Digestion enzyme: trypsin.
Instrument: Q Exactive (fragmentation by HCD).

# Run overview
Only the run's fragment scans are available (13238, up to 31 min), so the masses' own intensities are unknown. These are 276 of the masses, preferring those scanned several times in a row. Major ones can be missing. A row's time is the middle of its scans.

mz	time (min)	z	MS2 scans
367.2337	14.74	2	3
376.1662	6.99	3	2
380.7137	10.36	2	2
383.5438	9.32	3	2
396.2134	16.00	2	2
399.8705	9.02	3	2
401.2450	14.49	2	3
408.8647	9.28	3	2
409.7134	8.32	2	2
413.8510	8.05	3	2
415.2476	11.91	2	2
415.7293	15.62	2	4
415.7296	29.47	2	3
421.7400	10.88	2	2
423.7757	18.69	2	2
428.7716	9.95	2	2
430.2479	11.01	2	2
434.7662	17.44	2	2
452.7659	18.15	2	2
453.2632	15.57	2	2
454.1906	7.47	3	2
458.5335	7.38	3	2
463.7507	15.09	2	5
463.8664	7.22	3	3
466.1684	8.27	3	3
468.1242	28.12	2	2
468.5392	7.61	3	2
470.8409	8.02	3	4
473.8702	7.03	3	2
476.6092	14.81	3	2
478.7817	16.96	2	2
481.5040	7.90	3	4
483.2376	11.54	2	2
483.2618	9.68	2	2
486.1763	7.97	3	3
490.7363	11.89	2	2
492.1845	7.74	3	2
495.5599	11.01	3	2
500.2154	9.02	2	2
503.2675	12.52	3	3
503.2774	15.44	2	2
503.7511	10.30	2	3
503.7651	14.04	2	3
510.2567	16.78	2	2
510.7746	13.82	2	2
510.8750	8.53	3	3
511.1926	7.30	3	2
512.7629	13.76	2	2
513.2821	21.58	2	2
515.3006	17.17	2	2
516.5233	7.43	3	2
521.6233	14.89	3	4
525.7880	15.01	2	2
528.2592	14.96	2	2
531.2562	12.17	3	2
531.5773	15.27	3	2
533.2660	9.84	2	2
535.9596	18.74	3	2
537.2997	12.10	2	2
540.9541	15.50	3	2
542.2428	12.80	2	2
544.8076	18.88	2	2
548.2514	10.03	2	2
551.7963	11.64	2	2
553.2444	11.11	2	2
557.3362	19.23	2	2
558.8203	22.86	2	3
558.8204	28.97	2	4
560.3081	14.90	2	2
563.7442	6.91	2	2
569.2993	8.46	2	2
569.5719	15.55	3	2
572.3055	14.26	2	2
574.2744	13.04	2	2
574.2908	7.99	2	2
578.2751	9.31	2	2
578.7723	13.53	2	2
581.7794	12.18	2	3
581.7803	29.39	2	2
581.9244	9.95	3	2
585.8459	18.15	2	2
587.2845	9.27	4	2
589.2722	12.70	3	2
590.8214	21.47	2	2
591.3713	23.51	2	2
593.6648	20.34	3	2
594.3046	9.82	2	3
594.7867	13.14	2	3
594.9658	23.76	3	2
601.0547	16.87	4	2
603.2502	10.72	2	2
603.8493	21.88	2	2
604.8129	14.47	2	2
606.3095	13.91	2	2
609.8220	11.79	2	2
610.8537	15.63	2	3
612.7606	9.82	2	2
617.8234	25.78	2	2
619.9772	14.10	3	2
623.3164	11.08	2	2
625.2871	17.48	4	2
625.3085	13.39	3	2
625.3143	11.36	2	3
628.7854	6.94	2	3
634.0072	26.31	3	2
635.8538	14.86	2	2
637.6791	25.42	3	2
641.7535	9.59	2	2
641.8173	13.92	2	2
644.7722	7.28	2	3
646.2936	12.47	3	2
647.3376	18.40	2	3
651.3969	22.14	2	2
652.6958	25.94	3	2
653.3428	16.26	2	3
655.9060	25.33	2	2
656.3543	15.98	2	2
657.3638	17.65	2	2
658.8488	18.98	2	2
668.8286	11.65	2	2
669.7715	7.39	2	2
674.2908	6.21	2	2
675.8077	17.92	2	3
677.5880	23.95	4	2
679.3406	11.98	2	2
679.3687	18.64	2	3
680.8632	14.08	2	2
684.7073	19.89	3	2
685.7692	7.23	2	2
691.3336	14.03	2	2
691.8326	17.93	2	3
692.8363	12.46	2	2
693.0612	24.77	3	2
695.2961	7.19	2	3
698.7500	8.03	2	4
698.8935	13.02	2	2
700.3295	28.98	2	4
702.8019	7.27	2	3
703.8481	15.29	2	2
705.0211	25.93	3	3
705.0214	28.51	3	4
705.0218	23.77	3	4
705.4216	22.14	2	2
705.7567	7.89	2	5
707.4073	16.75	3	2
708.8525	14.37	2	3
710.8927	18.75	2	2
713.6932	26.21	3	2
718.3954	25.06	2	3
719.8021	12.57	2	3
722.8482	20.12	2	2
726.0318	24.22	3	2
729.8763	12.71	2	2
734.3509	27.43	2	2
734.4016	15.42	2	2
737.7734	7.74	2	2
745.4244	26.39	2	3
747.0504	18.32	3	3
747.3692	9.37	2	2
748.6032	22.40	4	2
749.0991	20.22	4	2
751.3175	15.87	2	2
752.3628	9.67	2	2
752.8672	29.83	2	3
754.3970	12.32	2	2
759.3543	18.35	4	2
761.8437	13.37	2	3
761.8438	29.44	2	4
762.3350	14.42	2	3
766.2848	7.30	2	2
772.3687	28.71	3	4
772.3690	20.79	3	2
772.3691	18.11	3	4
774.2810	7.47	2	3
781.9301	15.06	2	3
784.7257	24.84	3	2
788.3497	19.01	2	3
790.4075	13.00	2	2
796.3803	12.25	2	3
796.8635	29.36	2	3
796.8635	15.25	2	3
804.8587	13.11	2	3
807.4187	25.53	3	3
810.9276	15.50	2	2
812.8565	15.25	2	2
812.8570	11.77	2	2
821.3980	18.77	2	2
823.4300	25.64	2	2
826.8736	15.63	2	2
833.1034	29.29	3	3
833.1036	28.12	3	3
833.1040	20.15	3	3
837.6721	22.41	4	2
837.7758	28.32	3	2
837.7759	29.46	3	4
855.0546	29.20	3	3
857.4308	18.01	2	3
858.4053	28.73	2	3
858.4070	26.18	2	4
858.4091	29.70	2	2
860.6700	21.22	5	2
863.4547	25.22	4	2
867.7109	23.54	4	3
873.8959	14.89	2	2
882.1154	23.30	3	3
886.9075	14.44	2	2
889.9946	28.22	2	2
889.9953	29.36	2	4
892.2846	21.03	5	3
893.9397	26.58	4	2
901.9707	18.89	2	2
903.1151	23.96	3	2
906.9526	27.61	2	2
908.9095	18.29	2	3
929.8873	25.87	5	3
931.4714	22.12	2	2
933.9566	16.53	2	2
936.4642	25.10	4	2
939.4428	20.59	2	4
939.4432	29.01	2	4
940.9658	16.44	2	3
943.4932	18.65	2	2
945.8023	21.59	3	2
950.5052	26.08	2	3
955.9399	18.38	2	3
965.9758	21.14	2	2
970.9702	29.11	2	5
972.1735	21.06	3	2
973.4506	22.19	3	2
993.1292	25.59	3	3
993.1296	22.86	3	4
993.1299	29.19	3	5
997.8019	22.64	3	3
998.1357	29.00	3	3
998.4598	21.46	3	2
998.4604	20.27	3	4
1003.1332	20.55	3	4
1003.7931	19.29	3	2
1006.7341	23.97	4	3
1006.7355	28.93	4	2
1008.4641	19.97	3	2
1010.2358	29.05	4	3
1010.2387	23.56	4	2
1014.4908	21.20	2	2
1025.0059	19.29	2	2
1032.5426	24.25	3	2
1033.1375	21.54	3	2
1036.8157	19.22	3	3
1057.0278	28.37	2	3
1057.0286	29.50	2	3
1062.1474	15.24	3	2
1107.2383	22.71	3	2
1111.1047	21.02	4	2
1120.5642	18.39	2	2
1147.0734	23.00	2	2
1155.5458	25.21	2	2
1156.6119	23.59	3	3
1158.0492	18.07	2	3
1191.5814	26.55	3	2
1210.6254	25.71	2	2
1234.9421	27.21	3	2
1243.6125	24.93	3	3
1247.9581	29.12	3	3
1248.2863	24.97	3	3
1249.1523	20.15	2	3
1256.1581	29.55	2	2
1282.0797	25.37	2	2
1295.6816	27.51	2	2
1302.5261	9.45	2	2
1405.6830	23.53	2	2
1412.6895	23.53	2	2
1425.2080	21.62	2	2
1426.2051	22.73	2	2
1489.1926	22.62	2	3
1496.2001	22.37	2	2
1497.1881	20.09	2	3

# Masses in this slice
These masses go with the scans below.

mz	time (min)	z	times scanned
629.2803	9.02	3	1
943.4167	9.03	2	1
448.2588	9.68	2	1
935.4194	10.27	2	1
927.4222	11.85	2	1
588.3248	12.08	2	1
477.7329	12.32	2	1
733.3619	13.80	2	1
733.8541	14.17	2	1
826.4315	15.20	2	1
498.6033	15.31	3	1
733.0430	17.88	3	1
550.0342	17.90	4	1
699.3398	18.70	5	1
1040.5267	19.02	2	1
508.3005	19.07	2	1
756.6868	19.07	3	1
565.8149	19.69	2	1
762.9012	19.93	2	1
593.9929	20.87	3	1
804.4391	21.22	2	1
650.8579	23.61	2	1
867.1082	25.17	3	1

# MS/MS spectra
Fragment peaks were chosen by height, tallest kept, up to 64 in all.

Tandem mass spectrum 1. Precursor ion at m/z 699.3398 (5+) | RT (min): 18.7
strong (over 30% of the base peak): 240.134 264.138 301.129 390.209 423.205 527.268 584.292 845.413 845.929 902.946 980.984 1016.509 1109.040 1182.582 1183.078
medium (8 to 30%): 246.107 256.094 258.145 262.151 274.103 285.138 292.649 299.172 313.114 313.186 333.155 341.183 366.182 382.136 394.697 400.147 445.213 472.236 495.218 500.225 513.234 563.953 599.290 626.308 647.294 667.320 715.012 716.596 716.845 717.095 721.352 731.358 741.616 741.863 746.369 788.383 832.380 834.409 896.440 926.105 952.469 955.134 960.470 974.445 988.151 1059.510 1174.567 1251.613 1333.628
Peak identities: 240.13 = int(GSL-H2O), 246.11 = a_3, 256.09 = b_3-H2O, 258.15 = int(GSL), 262.15 = y_2, 264.14 = y_4++, 274.10 = b_3, 292.65 = y_5++, 299.17 = int(VAQ), 301.13 = int(YH), 313.11 = b_4-H2O, 333.16 = int(FGQ), 366.18 = y_6++, 390.21 = y_3, 394.70 = y_7++, 400.15 = b_5-H2O, 423.21 = y_8++, 445.21 = y_12+++, 500.23 = int(AQYH), 513.23 = b_6-H2O, 527.27 = y_4, 563.95 = y_15+++, 584.29 = y_5, 667.32 = b_13++, 731.36 = y_6, 788.38 = y_7, 834.41 = y_23+++, 845.41 = y_8, 902.95 = y_16++, 952.47 = y_17++, 955.13 = y_26+++, 974.45 = y_9, 980.98 = y_18++, 988.15 = y_27+++, 1016.51 = y_19++, 1109.04 = y_21++, 1182.58 = y_22++, 1183.08 = y_22++ iso1, 1251.61 = b_24-NH3++, 1333.63 = b_13
Ranked matches: {"GDTGSLVAQYHFGQAGVDSLRPYVEGGFGHQSR": "99%"}

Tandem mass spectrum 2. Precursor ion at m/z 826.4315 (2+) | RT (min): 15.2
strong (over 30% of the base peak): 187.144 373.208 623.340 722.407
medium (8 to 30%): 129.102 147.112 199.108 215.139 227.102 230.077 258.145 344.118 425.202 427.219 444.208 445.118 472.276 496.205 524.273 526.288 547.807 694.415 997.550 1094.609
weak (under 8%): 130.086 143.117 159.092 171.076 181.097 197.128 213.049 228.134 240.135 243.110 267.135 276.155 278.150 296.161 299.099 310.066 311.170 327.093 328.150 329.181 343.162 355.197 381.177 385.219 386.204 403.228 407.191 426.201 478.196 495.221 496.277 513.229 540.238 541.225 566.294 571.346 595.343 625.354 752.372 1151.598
Peak identities: 129.10 = y_1-H2O, 130.09 = y_1-NH3, 147.11 = y_1, 181.10 = int(PT-H2O), 187.14 = a_2, 197.13 = b_2-H2O, 199.11 = int(PT), 215.14 = b_2, 227.10 = int(PE), 228.13 = int(LN), 230.08 = int(ND), 258.15 = y_2-H2O, 276.16 = y_2, 278.15 = int(PPT-H2O), 296.16 = int(PPT), 311.17 = b_3-H2O, 328.15 = int(PTE), 329.18 = b_3, 343.16 = int(LND), 344.12 = int(NDN), 355.20 = y_3-H2O, 373.21 = y_3, 425.20 = int(PPTE), 426.20 = b_4-H2O, 427.22 = int(PTEV), 444.21 = b_4, 472.28 = y_4, 524.27 = int(PPTEV), 526.29 = int(PTEVV), 540.24 = b_5-H2O, 541.23 = b_5-NH3, 547.81 = y_10++, 571.35 = y_5, 623.34 = int(PPTEVV), 625.35 = int(PTEVVV), 997.55 = y_9, 1094.61 = y_10
Ranked matches: {"TLNDNPPTEVVVPEK": "99%"}

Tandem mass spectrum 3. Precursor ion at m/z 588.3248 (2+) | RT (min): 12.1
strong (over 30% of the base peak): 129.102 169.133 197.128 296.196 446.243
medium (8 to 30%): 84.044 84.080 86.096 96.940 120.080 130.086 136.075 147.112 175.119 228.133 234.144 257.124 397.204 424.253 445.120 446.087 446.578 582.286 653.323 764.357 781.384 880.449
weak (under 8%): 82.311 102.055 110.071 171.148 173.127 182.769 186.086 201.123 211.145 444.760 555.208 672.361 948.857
Peak identities: 84.04 = immonium Q-NH3, 84.08 = immonium K-NH3, 129.10 = y_1-H2O, 130.09 = y_1-NH3, 136.08 = immonium Y, 147.11 = y_1, 169.13 = a_2, 186.09 = int(GQ), 197.13 = b_2, 228.13 = int(VQ), 234.14 = y_2, 257.12 = int(QAG), 296.20 = b_3, 397.20 = y_3, 424.25 = int(PVVQ), 582.29 = y_5, 653.32 = y_6, 764.36 = y_7-NH3, 781.38 = y_7, 880.45 = y_8
Ranked matches: {"VPVVQAGQYSK": "99%"}

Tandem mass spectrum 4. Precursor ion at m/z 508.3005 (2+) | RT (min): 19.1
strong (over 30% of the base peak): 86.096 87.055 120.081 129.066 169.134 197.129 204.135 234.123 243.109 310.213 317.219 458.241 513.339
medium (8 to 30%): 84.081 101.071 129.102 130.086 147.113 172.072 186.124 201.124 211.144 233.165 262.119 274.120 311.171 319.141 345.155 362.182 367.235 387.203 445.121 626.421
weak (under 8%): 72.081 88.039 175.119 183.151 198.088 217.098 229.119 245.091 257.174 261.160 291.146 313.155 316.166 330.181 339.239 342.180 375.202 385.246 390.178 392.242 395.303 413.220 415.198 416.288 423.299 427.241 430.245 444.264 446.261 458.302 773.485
Peak identities: 72.08 = immonium V, 84.08 = immonium K-NH3, 86.10 = immonium L/I, 87.06 = immonium N, 101.07 = a_2, 120.08 = immonium F, 129.07 = b_2, 129.10 = y_1-H2O, 130.09 = y_1-NH3, 147.11 = y_1, 169.13 = int(PV-CO), 172.07 = int(GN), 183.15 = int(LP-CO), 186.12 = y_2-H2O, 197.13 = int(PV), 204.14 = y_2, 211.14 = int(LP), 233.17 = int(FL-CO), 234.12 = int(NF-CO), 243.11 = b_3, 257.17 = y_5++, 261.16 = int(FL), 262.12 = int(NF), 310.21 = int(LPV), 317.22 = y_3, 319.14 = int(GNF), 362.18 = a_4, 367.24 = int(PVIG), 375.20 = int(NFL), 390.18 = b_4, 416.29 = y_4, 423.30 = int(LPVI), 513.34 = y_5, 626.42 = y_6
Ranked matches: {"AGNFLPVIGK": "99%"}

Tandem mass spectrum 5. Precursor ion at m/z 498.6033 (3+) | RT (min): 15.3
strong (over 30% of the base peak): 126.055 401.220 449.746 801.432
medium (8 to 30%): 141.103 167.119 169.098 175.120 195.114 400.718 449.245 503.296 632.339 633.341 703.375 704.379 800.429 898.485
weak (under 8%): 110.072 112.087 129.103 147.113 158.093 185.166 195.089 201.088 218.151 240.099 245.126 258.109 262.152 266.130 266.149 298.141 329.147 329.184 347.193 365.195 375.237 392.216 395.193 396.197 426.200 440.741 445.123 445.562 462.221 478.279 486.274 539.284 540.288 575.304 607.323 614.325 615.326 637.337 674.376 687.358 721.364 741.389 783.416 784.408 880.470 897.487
Peak identities: nothing assigned
Ranked matches: no confident match

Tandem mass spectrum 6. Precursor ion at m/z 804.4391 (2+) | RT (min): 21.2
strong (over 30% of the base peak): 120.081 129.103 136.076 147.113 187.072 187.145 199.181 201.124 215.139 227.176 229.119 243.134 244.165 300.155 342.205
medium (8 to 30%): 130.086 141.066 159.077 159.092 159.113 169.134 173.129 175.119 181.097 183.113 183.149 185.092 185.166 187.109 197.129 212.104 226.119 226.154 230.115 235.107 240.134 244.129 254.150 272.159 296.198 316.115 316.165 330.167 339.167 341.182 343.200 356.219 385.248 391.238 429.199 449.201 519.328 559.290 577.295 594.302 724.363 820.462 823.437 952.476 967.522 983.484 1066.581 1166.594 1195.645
Peak identities: 120.08 = immonium F, 129.10 = y_1-H2O, 130.09 = y_1-NH3, 147.11 = y_1, 159.08 = a_2, 187.07 = b_2, 226.15 = y_2-H2O, 244.17 = y_2, 272.16 = a_3, 300.16 = b_3, 342.21 = int(LEV), 343.20 = int(VDK), 356.22 = int(ELL), 391.24 = y_3, 449.20 = int(FSVD), 519.33 = y_4, 820.46 = y_7, 967.52 = y_8, 1066.58 = y_9, 1195.65 = y_10
Ranked matches: {"GELLEVFSVDKFPK": "99%"}

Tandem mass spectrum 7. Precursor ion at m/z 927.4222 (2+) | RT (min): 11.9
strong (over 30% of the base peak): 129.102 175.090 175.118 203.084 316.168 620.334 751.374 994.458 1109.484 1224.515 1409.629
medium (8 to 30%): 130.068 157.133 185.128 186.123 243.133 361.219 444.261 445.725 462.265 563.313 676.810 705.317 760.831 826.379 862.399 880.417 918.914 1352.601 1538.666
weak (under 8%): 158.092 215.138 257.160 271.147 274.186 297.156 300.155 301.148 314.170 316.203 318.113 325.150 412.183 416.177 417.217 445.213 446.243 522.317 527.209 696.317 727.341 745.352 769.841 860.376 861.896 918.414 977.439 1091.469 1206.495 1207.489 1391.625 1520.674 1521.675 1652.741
Peak identities: 157.13 = int(AL-CO), 158.09 = y_1-NH3, 175.09 = a_2, 175.12 = y_1, 185.13 = int(AL), 186.12 = int(GK), 203.08 = b_2, 215.14 = int(LE-CO), 243.13 = int(LE), 257.16 = y_2-NH3, 274.19 = y_2, 300.16 = int(LEG), 301.15 = int(GKD), 314.17 = int(ALE), 316.17 = b_3, 318.11 = int(EMG), 361.22 = y_3, 416.18 = int(GKDD), 417.22 = a_4, 445.21 = b_4, 462.27 = y_4, 563.31 = y_5, 620.33 = y_6, 676.81 = y_12++, 696.32 = y_13-H2O++, 705.32 = y_13++, 727.34 = b_7-H2O, 745.35 = b_7, 751.37 = y_7, 760.83 = y_14-H2O++, 769.84 = y_14++, 826.38 = y_15++, 860.38 = b_8, 861.90 = y_16++, 862.40 = y_8-H2O, 880.42 = y_8, 918.41 = precursor-H2O++, 918.91 = precursor-NH3++, 977.44 = y_9-NH3, 994.46 = y_9, 1091.47 = y_10-H2O, 1109.48 = y_10, 1206.50 = y_11-H2O, 1207.49 = y_11-NH3, 1224.52 = y_11, 1352.60 = y_12, 1391.63 = y_13-H2O, 1409.63 = y_13, 1538.67 = y_14
Ranked matches: {"MALEGKDDNEMGTTSVR": "99%"}

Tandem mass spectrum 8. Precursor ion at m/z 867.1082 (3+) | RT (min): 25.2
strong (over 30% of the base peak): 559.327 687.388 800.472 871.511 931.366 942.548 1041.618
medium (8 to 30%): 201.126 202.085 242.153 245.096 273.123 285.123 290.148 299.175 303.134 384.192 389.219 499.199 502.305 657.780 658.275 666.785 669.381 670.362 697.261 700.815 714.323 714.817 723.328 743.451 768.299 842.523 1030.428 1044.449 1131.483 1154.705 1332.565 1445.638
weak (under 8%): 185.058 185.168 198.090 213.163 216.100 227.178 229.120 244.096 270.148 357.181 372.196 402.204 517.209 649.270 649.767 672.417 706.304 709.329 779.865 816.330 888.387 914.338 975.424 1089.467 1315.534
Peak identities: 185.06 = b_2-NH3, 185.17 = int(LV-CO), 198.09 = int(NT-H2O), 201.13 = int(TV), 202.09 = b_2, 213.16 = int(LV), 216.10 = int(NT), 227.18 = int(LL), 229.12 = int(DL), 242.15 = int(LQ), 244.10 = int(QD), 273.12 = y_2-NH3, 285.12 = b_3-H2O, 290.15 = y_2, 299.18 = int(LQG), 303.13 = b_3, 357.18 = int(QDL), 372.20 = y_3-NH3, 384.19 = b_4-H2O, 389.22 = y_3, 402.20 = b_4, 502.31 = y_4, 559.33 = y_5, 657.78 = b_12-H2O++, 658.28 = b_12-NH3++, 666.79 = b_12++, 669.38 = y_6-H2O, 670.36 = y_6-NH3, 687.39 = y_6, 714.32 = b_13-H2O++, 714.82 = b_13-NH3++, 723.33 = b_13++, 779.87 = b_14++, 800.47 = y_7, 871.51 = y_8, 942.55 = y_9, 975.42 = b_9, 1041.62 = y_10, 1089.47 = b_10, 1154.71 = y_11, 1315.53 = b_12-NH3, 1332.57 = b_12, 1445.64 = b_13
Ranked matches: {"SNTVYAHDSNQDLLVAALQGLVDR": "99%"}

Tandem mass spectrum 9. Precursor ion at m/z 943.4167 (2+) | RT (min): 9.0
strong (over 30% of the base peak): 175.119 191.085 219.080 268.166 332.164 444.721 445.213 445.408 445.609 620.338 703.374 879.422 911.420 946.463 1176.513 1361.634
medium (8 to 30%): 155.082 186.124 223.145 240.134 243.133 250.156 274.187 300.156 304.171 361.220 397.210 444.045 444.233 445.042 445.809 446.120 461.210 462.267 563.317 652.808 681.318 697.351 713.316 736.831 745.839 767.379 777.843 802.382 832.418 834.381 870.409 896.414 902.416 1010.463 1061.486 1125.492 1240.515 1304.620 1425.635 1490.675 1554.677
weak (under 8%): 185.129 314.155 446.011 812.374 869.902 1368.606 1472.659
Against scan 7, the neutral mass is about 31.99 Da heavier. Shared peaks include that scan's y_1, y_2, y_3, y_4, y_5 and y_6.
Peak identities: 155.08 = b_2-CH4SO, 175.12 = y_1, 191.09 = a_2, 219.08 = b_2, 268.17 = b_3-CH4SO, 274.19 = y_2, 300.16 = int(LEG), 304.17 = a_3, 314.16 = b_3-H2O, 332.16 = b_3, 361.22 = y_3, 397.21 = b_4-CH4SO, 461.21 = b_4, 462.27 = y_4, 563.32 = y_5, 620.34 = y_6, 681.32 = y_13-CH4SO++, 697.35 = b_7-CH4SO, 703.37 = y_7-CH4SO, 713.32 = y_13++, 745.84 = y_14-CH4SO++, 767.38 = y_7, 777.84 = y_14++, 802.38 = y_15-CH4SO++, 832.42 = y_8-CH4SO, 834.38 = y_15++, 869.90 = y_16++, 896.41 = y_8, 911.42 = precursor-CH4SO++, 946.46 = y_9-CH4SO, 1010.46 = y_9, 1061.49 = y_10-CH4SO, 1125.49 = y_10, 1176.51 = y_11-CH4SO, 1240.52 = y_11, 1361.63 = y_13-CH4SO, 1368.61 = y_12, 1425.64 = y_13, 1490.68 = y_14-CH4SO, 1554.68 = y_14
Ranked matches: {"M[+15.9949]ALEGKDDNEM[+15.9949]GTTSVR": "99%"}

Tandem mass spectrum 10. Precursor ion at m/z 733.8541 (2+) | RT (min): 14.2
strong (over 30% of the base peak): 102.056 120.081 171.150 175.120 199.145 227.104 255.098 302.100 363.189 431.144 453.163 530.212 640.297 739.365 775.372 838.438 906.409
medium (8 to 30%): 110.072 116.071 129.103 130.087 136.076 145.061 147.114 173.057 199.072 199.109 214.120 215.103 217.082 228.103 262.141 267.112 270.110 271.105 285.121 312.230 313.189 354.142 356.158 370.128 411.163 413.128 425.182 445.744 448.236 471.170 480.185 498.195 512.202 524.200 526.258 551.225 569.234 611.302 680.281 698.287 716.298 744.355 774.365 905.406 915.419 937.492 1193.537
Peak identities: 102.06 = immonium E, 129.10 = y_1-H2O, 130.09 = y_1-NH3, 136.08 = immonium Y, 147.11 = y_1, 215.10 = b_2, 255.10 = b_3-NH3, 262.14 = y_2, 302.10 = int(N[+0.9840]GE), 313.19 = int(VVN), 363.19 = y_3, 431.14 = int(N[+0.9840]GEE), 512.20 = b_5-H2O, 526.26 = y_4, 530.21 = b_5, 640.30 = y_5, 739.37 = y_6, 838.44 = y_7
Ranked matches: {"VN[+0.9840]GEEVVVNYTDK": "98%"}

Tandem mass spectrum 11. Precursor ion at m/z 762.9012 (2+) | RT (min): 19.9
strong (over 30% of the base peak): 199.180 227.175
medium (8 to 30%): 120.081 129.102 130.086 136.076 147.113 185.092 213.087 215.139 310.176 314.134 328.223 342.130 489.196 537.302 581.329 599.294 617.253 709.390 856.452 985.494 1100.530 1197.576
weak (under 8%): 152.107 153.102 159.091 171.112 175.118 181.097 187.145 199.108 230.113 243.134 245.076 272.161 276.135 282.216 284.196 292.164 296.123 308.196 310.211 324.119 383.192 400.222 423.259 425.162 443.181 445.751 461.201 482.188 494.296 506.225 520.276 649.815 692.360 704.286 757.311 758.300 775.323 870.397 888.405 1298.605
Peak identities: 120.08 = immonium F, 129.10 = y_1-H2O, 130.09 = y_1-NH3, 136.08 = immonium Y, 147.11 = y_1, 171.11 = int(TP-CO), 181.10 = int(TP-H2O), 185.09 = int(PD-CO), 187.15 = int(LT-CO), 199.11 = int(TP), 199.18 = a_2, 213.09 = int(PD), 215.14 = int(LT), 227.18 = b_2, 245.08 = int(DE), 272.16 = int(SAL), 276.14 = int(FQ), 292.16 = y_2-H2O, 296.12 = int(TPD-H2O), 310.18 = y_2, 310.21 = b_3-H2O, 314.13 = int(TPD), 324.12 = int(PDE-H2O), 328.22 = b_3, 342.13 = int(PDE), 423.26 = y_3, 489.20 = int(PDEF), 494.30 = y_4, 581.33 = y_5, 599.29 = y_10++, 617.25 = int(PDEFQ), 649.82 = y_11++, 692.36 = y_6-NH3, 704.29 = int(PDEFQS), 709.39 = y_6, 856.45 = y_7, 985.49 = y_8, 1100.53 = y_9, 1197.58 = y_10
Ranked matches: {"ILTPDEFQSALYK": "99%"}

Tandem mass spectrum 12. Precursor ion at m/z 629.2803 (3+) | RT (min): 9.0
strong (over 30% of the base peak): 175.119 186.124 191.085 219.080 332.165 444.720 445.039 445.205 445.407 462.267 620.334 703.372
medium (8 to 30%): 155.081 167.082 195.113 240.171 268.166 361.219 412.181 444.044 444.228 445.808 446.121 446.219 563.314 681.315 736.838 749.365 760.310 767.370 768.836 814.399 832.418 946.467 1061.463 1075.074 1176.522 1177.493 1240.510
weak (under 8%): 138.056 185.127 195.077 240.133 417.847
Same neutral mass as scan 9, at another charge and at about the same time. Shared peaks include scan 9's b_3, y_1, y_3, y_4, y_5, y_6, y_7 and y_11.
Peak identities: 155.08 = b_2-CH4SO, 175.12 = y_1, 185.13 = int(AL), 186.12 = int(GK), 191.09 = a_2, 219.08 = b_2, 268.17 = b_3-CH4SO, 332.17 = b_3, 361.22 = y_3, 462.27 = y_4, 563.31 = y_5, 620.33 = y_6, 703.37 = y_7-CH4SO, 749.37 = y_7-H2O, 767.37 = y_7, 768.84 = y_14-H2O++, 832.42 = y_8-CH4SO, 1240.51 = y_11
Ranked matches: {"M[+15.9949]ALEGKDDNEM[+15.9949]GTTSVR": "99%"}

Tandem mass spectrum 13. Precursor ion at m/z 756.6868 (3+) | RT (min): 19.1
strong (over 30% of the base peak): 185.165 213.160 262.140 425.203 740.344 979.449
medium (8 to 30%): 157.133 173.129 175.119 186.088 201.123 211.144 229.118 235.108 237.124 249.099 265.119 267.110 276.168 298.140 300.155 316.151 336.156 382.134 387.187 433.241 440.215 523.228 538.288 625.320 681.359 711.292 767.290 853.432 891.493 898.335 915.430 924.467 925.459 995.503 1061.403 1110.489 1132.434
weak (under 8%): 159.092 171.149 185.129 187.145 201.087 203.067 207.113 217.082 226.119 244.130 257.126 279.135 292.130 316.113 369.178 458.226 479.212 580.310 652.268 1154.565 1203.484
Peak identities: 157.13 = int(AI-CO), 173.13 = int(SL-CO), 185.13 = int(AI), 185.17 = a_2, 186.09 = int(AN), 201.09 = int(AE), 201.12 = int(SL), 203.07 = int(DS), 207.11 = int(YA-CO), 213.16 = b_2, 229.12 = int(ID), 235.11 = int(YA), 244.13 = y_2-H2O, 249.10 = int(EH-H2O), 257.13 = int(ANA), 262.14 = y_2, 267.11 = int(EH), 298.14 = int(IDS-H2O), 300.16 = int(AID), 316.15 = int(IDS), 382.13 = int(HED), 387.19 = int(AIDS), 425.20 = y_3, 479.21 = int(DSLY), 538.29 = y_4, 580.31 = b_6-H2O, 625.32 = y_5, 740.34 = y_6, 853.43 = y_7, 924.47 = y_8, 979.45 = b_9, 995.50 = y_9, 1110.49 = b_10
Ranked matches: {"LVANAEHEDMYAAIDSLYDK": "99%"}

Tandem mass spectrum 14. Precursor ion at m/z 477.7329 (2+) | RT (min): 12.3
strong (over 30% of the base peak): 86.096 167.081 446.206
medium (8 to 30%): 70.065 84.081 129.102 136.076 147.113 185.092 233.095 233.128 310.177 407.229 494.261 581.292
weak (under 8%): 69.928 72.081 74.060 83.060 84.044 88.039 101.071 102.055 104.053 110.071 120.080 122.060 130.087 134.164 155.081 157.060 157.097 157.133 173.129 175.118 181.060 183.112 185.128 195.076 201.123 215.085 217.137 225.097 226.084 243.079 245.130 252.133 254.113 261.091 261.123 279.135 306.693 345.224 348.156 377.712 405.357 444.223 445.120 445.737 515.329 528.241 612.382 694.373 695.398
Peak identities: 70.07 = immonium P, 84.04 = immonium E-H2O, 84.08 = immonium K-NH3, 86.10 = immonium L/I, 102.06 = a_1, 104.05 = immonium M, 129.10 = y_1-H2O, 130.09 = y_1-NH3, 136.08 = immonium Y, 147.11 = y_1, 157.10 = int(SP-CO), 167.08 = int(SP-H2O), 173.13 = int(LS-CO), 183.11 = int(LS-H2O), 185.09 = int(SP), 201.12 = int(LS), 217.14 = int(ML-CO), 233.10 = a_2, 233.13 = int(PY-CO), 243.08 = b_2-H2O, 245.13 = int(ML), 261.09 = b_2, 261.12 = int(PY), 310.18 = y_2, 348.16 = int(SPY), 407.23 = y_3, 494.26 = y_4, 581.29 = y_5, 694.37 = y_6
Ranked matches: {"EMLSSPYK": "99%"}

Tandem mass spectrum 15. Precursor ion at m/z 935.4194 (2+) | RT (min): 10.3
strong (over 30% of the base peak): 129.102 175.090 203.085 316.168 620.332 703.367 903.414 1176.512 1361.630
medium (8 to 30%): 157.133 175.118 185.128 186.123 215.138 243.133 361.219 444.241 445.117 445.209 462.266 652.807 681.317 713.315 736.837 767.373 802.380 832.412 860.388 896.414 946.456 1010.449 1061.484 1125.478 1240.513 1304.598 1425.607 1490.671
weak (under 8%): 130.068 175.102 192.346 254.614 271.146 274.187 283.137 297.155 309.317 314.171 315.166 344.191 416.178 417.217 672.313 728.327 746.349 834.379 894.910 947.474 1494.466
Against scan 9, the neutral mass is about 15.99 Da lighter. Shared peaks include that scan's y_6, y_7, y_8, y_9, y_10, y_11, y_13++ and y_15++. Shifted by that mass: scan 9's b_2 to 203.09, b_3 to 316.17, b_4 to 445.21.
Peak identities: 157.13 = int(AL-CO), 175.09 = a_2, 175.12 = y_1, 185.13 = int(AL), 186.12 = int(GK), 203.09 = b_2, 215.14 = int(LE-CO), 243.13 = int(LE), 274.19 = y_2, 297.16 = int(EGK-H2O), 314.17 = int(ALE), 315.17 = int(EGK), 316.17 = b_3, 344.19 = y_3-NH3, 361.22 = y_3, 416.18 = int(GKDD), 417.22 = a_4, 445.21 = b_4, 462.27 = y_4, 620.33 = y_6, 681.32 = y_13-CH4SO++, 703.37 = y_7-CH4SO, 713.32 = y_13++, 728.33 = b_7-NH3, 767.37 = y_7, 802.38 = y_15-CH4SO++, 832.41 = y_8-CH4SO, 834.38 = y_15++, 860.39 = b_8, 896.41 = y_8, 903.41 = precursor-CH4SO++, 946.46 = y_9-CH4SO, 1010.45 = y_9, 1061.48 = y_10-CH4SO, 1125.48 = y_10, 1176.51 = y_11-CH4SO, 1240.51 = y_11, 1304.60 = y_12-CH4SO, 1361.63 = y_13-CH4SO, 1490.67 = y_14-CH4SO
Ranked matches: {"MALEGKDDNEM[+15.9949]GTTSVR": "99%"}

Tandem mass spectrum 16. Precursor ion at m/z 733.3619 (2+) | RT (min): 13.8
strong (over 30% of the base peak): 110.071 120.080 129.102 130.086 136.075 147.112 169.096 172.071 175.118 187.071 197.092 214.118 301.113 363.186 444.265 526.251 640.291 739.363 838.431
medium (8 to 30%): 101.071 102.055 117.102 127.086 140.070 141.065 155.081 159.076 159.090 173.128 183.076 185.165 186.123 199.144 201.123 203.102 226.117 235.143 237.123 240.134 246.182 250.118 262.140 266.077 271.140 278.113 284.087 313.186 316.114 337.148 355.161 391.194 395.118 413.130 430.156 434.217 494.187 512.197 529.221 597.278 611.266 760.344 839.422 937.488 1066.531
Compared with scan 10, this peptide measures about 0.98 Da lighter. Recurring here: that scan's y_1, y_2, y_3, y_4, y_5, y_6 and y_7. Shifted by that mass: scan 10's b_2 to 214.12, b_5 to 529.22.
Peak identities: 102.06 = immonium E, 129.10 = y_1-H2O, 130.09 = y_1-NH3, 136.08 = immonium Y, 147.11 = y_1, 186.12 = a_2, 197.09 = b_2-NH3, 214.12 = b_2, 262.14 = y_2, 271.14 = b_3, 301.11 = int(NGE), 313.19 = int(VVN), 316.11 = int(GEE), 363.19 = y_3, 430.16 = int(NGEE), 494.19 = int(NYTD), 512.20 = b_5-NH3, 526.25 = y_4, 529.22 = b_5, 611.27 = b_6-NH3, 640.29 = y_5, 739.36 = y_6, 838.43 = y_7, 937.49 = y_8, 1066.53 = y_9
Ranked matches: {"VNGEEVVVNYTDK": "99%"}

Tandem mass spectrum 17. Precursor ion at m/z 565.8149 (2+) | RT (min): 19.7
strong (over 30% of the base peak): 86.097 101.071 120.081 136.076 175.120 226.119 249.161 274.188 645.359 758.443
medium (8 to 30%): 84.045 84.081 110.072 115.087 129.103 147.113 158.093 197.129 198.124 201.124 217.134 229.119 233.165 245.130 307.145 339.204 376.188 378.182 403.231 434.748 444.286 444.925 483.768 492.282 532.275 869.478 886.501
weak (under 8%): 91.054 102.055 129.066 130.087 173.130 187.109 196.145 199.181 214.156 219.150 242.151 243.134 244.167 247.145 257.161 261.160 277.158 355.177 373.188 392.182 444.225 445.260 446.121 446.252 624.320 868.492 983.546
Peak identities: 84.05 = immonium E-H2O, 86.10 = immonium L/I, 101.07 = immonium Q, 102.06 = immonium E, 120.08 = immonium F, 158.09 = y_1-NH3, 175.12 = y_1, 198.12 = int(PQ-CO), 201.12 = int(EV-CO), 214.16 = int(QL-CO), 217.13 = a_2, 226.12 = int(PQ), 229.12 = int(EV), 242.15 = int(QL), 243.13 = int(LE), 245.13 = b_2, 257.16 = y_2-NH3, 274.19 = y_2, 339.20 = int(PQL), 355.18 = b_3-H2O, 373.19 = b_3, 403.23 = y_3, 434.75 = y_7-H2O++, 483.77 = y_8-NH3++, 492.28 = y_8++, 532.28 = y_4, 645.36 = y_5, 758.44 = y_6, 868.49 = y_7-H2O, 869.48 = y_7-NH3, 886.50 = y_7
Ranked matches: {"FPQLLEEVR": "99%"}

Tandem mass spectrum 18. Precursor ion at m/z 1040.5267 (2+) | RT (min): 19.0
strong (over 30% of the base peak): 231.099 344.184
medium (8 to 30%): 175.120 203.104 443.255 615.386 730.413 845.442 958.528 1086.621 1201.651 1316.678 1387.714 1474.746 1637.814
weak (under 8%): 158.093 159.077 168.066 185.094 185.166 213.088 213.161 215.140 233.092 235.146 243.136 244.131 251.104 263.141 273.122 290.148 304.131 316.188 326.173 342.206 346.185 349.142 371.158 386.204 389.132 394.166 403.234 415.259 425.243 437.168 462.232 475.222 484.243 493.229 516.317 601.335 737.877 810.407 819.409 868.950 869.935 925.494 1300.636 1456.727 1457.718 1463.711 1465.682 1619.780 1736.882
Peak identities: 158.09 = y_1-NH3, 159.08 = int(SA), 175.12 = y_1, 185.17 = int(IV-CO), 203.10 = a_2, 213.09 = b_2-H2O, 213.16 = int(IV), 215.14 = int(EI-CO), 231.10 = b_2, 233.09 = int(YS-H2O), 235.15 = int(VY-CO), 243.14 = int(EI), 244.13 = int(DK), 251.10 = int(YS), 263.14 = int(VY), 273.12 = y_2-NH3, 290.15 = y_2, 316.19 = a_3, 326.17 = b_3-H2O, 342.21 = int(EIV), 344.18 = b_3, 386.20 = y_3-NH3, 389.13 = int(SADD), 403.23 = y_3, 415.26 = a_4, 425.24 = b_4-H2O, 437.17 = int(YSAD), 443.26 = b_4, 516.32 = y_4, 601.34 = y_10++, 615.39 = y_5, 730.41 = y_6, 737.88 = y_13++, 810.41 = y_14-H2O++, 819.41 = y_14++, 845.44 = y_7, 868.95 = y_15++, 925.49 = y_16++, 958.53 = y_8, 1086.62 = y_9, 1201.65 = y_10, 1316.68 = y_11, 1387.71 = y_12, 1456.73 = y_13-H2O, 1457.72 = y_13-NH3, 1465.68 = b_13, 1474.75 = y_13, 1637.81 = y_14, 1736.88 = y_15
Ranked matches: {"TEIVYSADDKLDDVILDR": "99%"}

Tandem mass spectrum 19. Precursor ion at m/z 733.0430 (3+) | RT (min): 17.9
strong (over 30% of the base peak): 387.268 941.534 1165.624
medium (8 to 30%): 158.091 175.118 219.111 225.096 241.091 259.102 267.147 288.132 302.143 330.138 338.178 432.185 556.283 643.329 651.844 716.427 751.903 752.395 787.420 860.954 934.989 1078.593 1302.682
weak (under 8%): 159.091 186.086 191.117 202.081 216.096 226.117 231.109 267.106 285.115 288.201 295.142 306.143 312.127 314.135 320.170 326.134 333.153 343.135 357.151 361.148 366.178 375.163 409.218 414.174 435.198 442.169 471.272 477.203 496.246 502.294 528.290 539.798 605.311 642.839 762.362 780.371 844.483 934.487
Peak identities: 158.09 = y_1-NH3, 175.12 = y_1, 186.09 = int(NA), 191.12 = int(AF-CO), 202.08 = int(SN), 219.11 = int(AF), 225.10 = int(HS), 226.12 = int(PQ), 231.11 = a_3, 241.09 = b_3-H2O, 259.10 = b_3, 267.15 = int(FF-CO), 288.13 = int(FAS-H2O), 288.20 = y_2, 295.14 = int(FF), 302.14 = a_4, 306.14 = int(FAS), 312.13 = b_4-H2O, 320.17 = int(SIH-H2O), 330.14 = b_4, 333.15 = int(NAF), 338.18 = int(SIH), 366.18 = int(AFF), 387.27 = y_3, 409.22 = int(ASIH), 471.27 = y_8++, 477.20 = b_5, 502.29 = y_4, 539.80 = y_9++, 642.84 = y_11-H2O++, 643.33 = y_11-NH3++, 651.84 = y_11++, 716.43 = y_6, 751.90 = y_13++, 787.42 = y_14++, 844.48 = y_7, 860.95 = y_15++, 934.49 = y_16++, 934.99 = y_16++ iso1, 941.53 = y_8, 1078.59 = y_9, 1165.62 = y_10, 1302.68 = y_11
Ranked matches: {"GSNAFFASIHSHPQTLDVLR": "99%"}

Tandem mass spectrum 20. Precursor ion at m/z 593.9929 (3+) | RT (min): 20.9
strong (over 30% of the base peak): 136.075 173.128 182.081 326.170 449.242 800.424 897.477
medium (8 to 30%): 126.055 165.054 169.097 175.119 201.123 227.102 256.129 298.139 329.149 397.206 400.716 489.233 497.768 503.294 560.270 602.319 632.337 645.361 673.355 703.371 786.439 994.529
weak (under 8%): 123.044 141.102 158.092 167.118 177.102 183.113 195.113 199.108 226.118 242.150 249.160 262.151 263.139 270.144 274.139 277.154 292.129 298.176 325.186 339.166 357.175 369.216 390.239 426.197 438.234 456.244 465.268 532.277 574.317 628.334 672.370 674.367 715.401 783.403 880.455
Peak identities: nothing assigned
Ranked matches: unassigned
Seems to contain ions of: APQVYILPPPAEQLSR [z=3] - 169.10 = b_2, 175.12 = y_1, 262.15 = y_2, 503.29 = y_4, 632.34 = y_5, 672.37 = b_6, 703.37 = y_6, 800.42 = y_7, 897.48 = y_8, 994.53 = y_9

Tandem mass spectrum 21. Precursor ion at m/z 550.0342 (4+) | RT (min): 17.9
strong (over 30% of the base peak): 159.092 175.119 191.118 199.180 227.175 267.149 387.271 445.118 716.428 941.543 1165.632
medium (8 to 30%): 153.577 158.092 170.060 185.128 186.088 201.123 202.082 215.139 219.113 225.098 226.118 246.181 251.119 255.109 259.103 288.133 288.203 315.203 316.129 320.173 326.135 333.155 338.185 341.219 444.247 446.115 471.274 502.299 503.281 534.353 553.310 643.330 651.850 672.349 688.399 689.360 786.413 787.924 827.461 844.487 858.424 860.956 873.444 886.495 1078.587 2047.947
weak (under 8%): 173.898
The same neutral mass as scan 19, in a different charge state and at about the same time. Recurring here: that scan's y_6, y_7, y_8, y_8++, y_9, y_10, y_11++ and y_15++.
Peak identities: 158.09 = y_1-NH3, 175.12 = y_1, 259.10 = b_3, 288.20 = y_2, 320.17 = int(SIH-H2O), 333.16 = int(NAF), 338.19 = int(SIH), 387.27 = y_3, 471.27 = y_8++, 502.30 = y_4, 643.33 = y_11-NH3++, 651.85 = y_11++, 716.43 = y_6, 827.46 = y_7-NH3, 844.49 = y_7, 860.96 = y_15++, 941.54 = y_8, 1078.59 = y_9, 1165.63 = y_10
Ranked matches: {"GSNAFFASIHSHPQTLDVLR": "99%"}

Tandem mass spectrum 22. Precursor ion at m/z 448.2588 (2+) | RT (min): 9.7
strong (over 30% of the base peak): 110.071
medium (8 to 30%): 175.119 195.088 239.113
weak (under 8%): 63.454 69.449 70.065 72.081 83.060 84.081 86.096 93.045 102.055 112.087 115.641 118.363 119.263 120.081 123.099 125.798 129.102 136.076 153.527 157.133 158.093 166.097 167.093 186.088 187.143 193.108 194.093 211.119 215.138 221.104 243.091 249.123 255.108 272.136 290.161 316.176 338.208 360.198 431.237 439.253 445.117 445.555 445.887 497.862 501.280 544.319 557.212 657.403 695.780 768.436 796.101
Peak identities: 86.10 = immonium L/I, 110.07 = immonium H, 112.09 = immonium R-NH3, 158.09 = y_1-NH3, 175.12 = y_1, 186.09 = int(AN), 187.14 = int(TL-CO), 211.12 = a_2, 215.14 = int(TL), 221.10 = b_2-H2O, 239.11 = b_2, 272.14 = y_2-NH3, 360.20 = y_3, 431.24 = y_4, 439.25 = precursor-H2O++, 544.32 = y_5, 657.40 = y_6
Ranked matches: {"HTLLAANR": "99%"}

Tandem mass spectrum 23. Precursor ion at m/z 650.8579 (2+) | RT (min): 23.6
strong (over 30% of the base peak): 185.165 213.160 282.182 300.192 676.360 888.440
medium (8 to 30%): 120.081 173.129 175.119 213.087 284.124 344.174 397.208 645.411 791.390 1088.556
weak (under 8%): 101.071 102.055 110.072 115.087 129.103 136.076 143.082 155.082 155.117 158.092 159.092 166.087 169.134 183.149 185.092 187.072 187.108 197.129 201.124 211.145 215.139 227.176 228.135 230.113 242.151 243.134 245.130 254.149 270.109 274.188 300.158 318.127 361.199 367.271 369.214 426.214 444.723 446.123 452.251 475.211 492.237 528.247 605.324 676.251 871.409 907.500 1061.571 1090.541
Peak identities: 158.09 = y_1-NH3, 159.09 = immonium W, 173.13 = int(SI-CO), 175.12 = y_1, 183.15 = int(IP-CO), 185.09 = int(PD-CO), 185.17 = a_2, 187.07 = int(DA), 187.11 = int(VS), 201.12 = int(SI), 211.15 = int(IP), 213.09 = int(PD), 213.16 = b_2, 245.13 = int(LM), 282.18 = b_3-H2O, 284.12 = int(PDA), 300.16 = int(DAL), 300.19 = b_3, 318.13 = int(MW), 344.17 = y_2-NH3, 361.20 = y_2, 397.21 = int(IPDA), 444.72 = y_7++, 475.21 = y_3-NH3, 492.24 = y_3, 528.25 = int(PDALM), 605.32 = y_4, 676.36 = y_5, 791.39 = y_6, 871.41 = y_7-NH3, 888.44 = y_7, 1088.56 = y_9
Ranked matches: {"LVSIPDALMWR": "99%"}

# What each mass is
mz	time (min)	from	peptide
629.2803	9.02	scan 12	M[+15.9949]ALEGKDDNEM[+15.9949]GTTSVR
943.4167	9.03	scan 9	M[+15.9949]ALEGKDDNEM[+15.9949]GTTSVR
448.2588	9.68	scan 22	HTLLAANR
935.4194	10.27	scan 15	MALEGKDDNEM[+15.9949]GTTSVR
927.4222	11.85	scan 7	MALEGKDDNEMGTTSVR
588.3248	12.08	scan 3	VPVVQAGQYSK
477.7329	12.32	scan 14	EMLSSPYK
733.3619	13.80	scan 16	VNGEEVVVNYTDK
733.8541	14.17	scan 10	VN[+0.9840]GEEVVVNYTDK
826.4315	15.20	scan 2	TLNDNPPTEVVVPEK
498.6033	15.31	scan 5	not assigned
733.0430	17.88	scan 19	GSNAFFASIHSHPQTLDVLR
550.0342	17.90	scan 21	GSNAFFASIHSHPQTLDVLR
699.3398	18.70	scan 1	GDTGSLVAQYHFGQAGVDSLRPYVEGGFGHQSR
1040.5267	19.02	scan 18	TEIVYSADDKLDDVILDR
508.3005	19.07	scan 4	AGNFLPVIGK
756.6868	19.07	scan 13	LVANAEHEDMYAAIDSLYDK
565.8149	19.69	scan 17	FPQLLEEVR
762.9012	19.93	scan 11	ILTPDEFQSALYK
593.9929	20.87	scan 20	not assigned
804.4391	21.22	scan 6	GELLEVFSVDKFPK
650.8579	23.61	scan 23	LVSIPDALMWR
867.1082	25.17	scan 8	SNTVYAHDSNQDLLVAALQGLVDR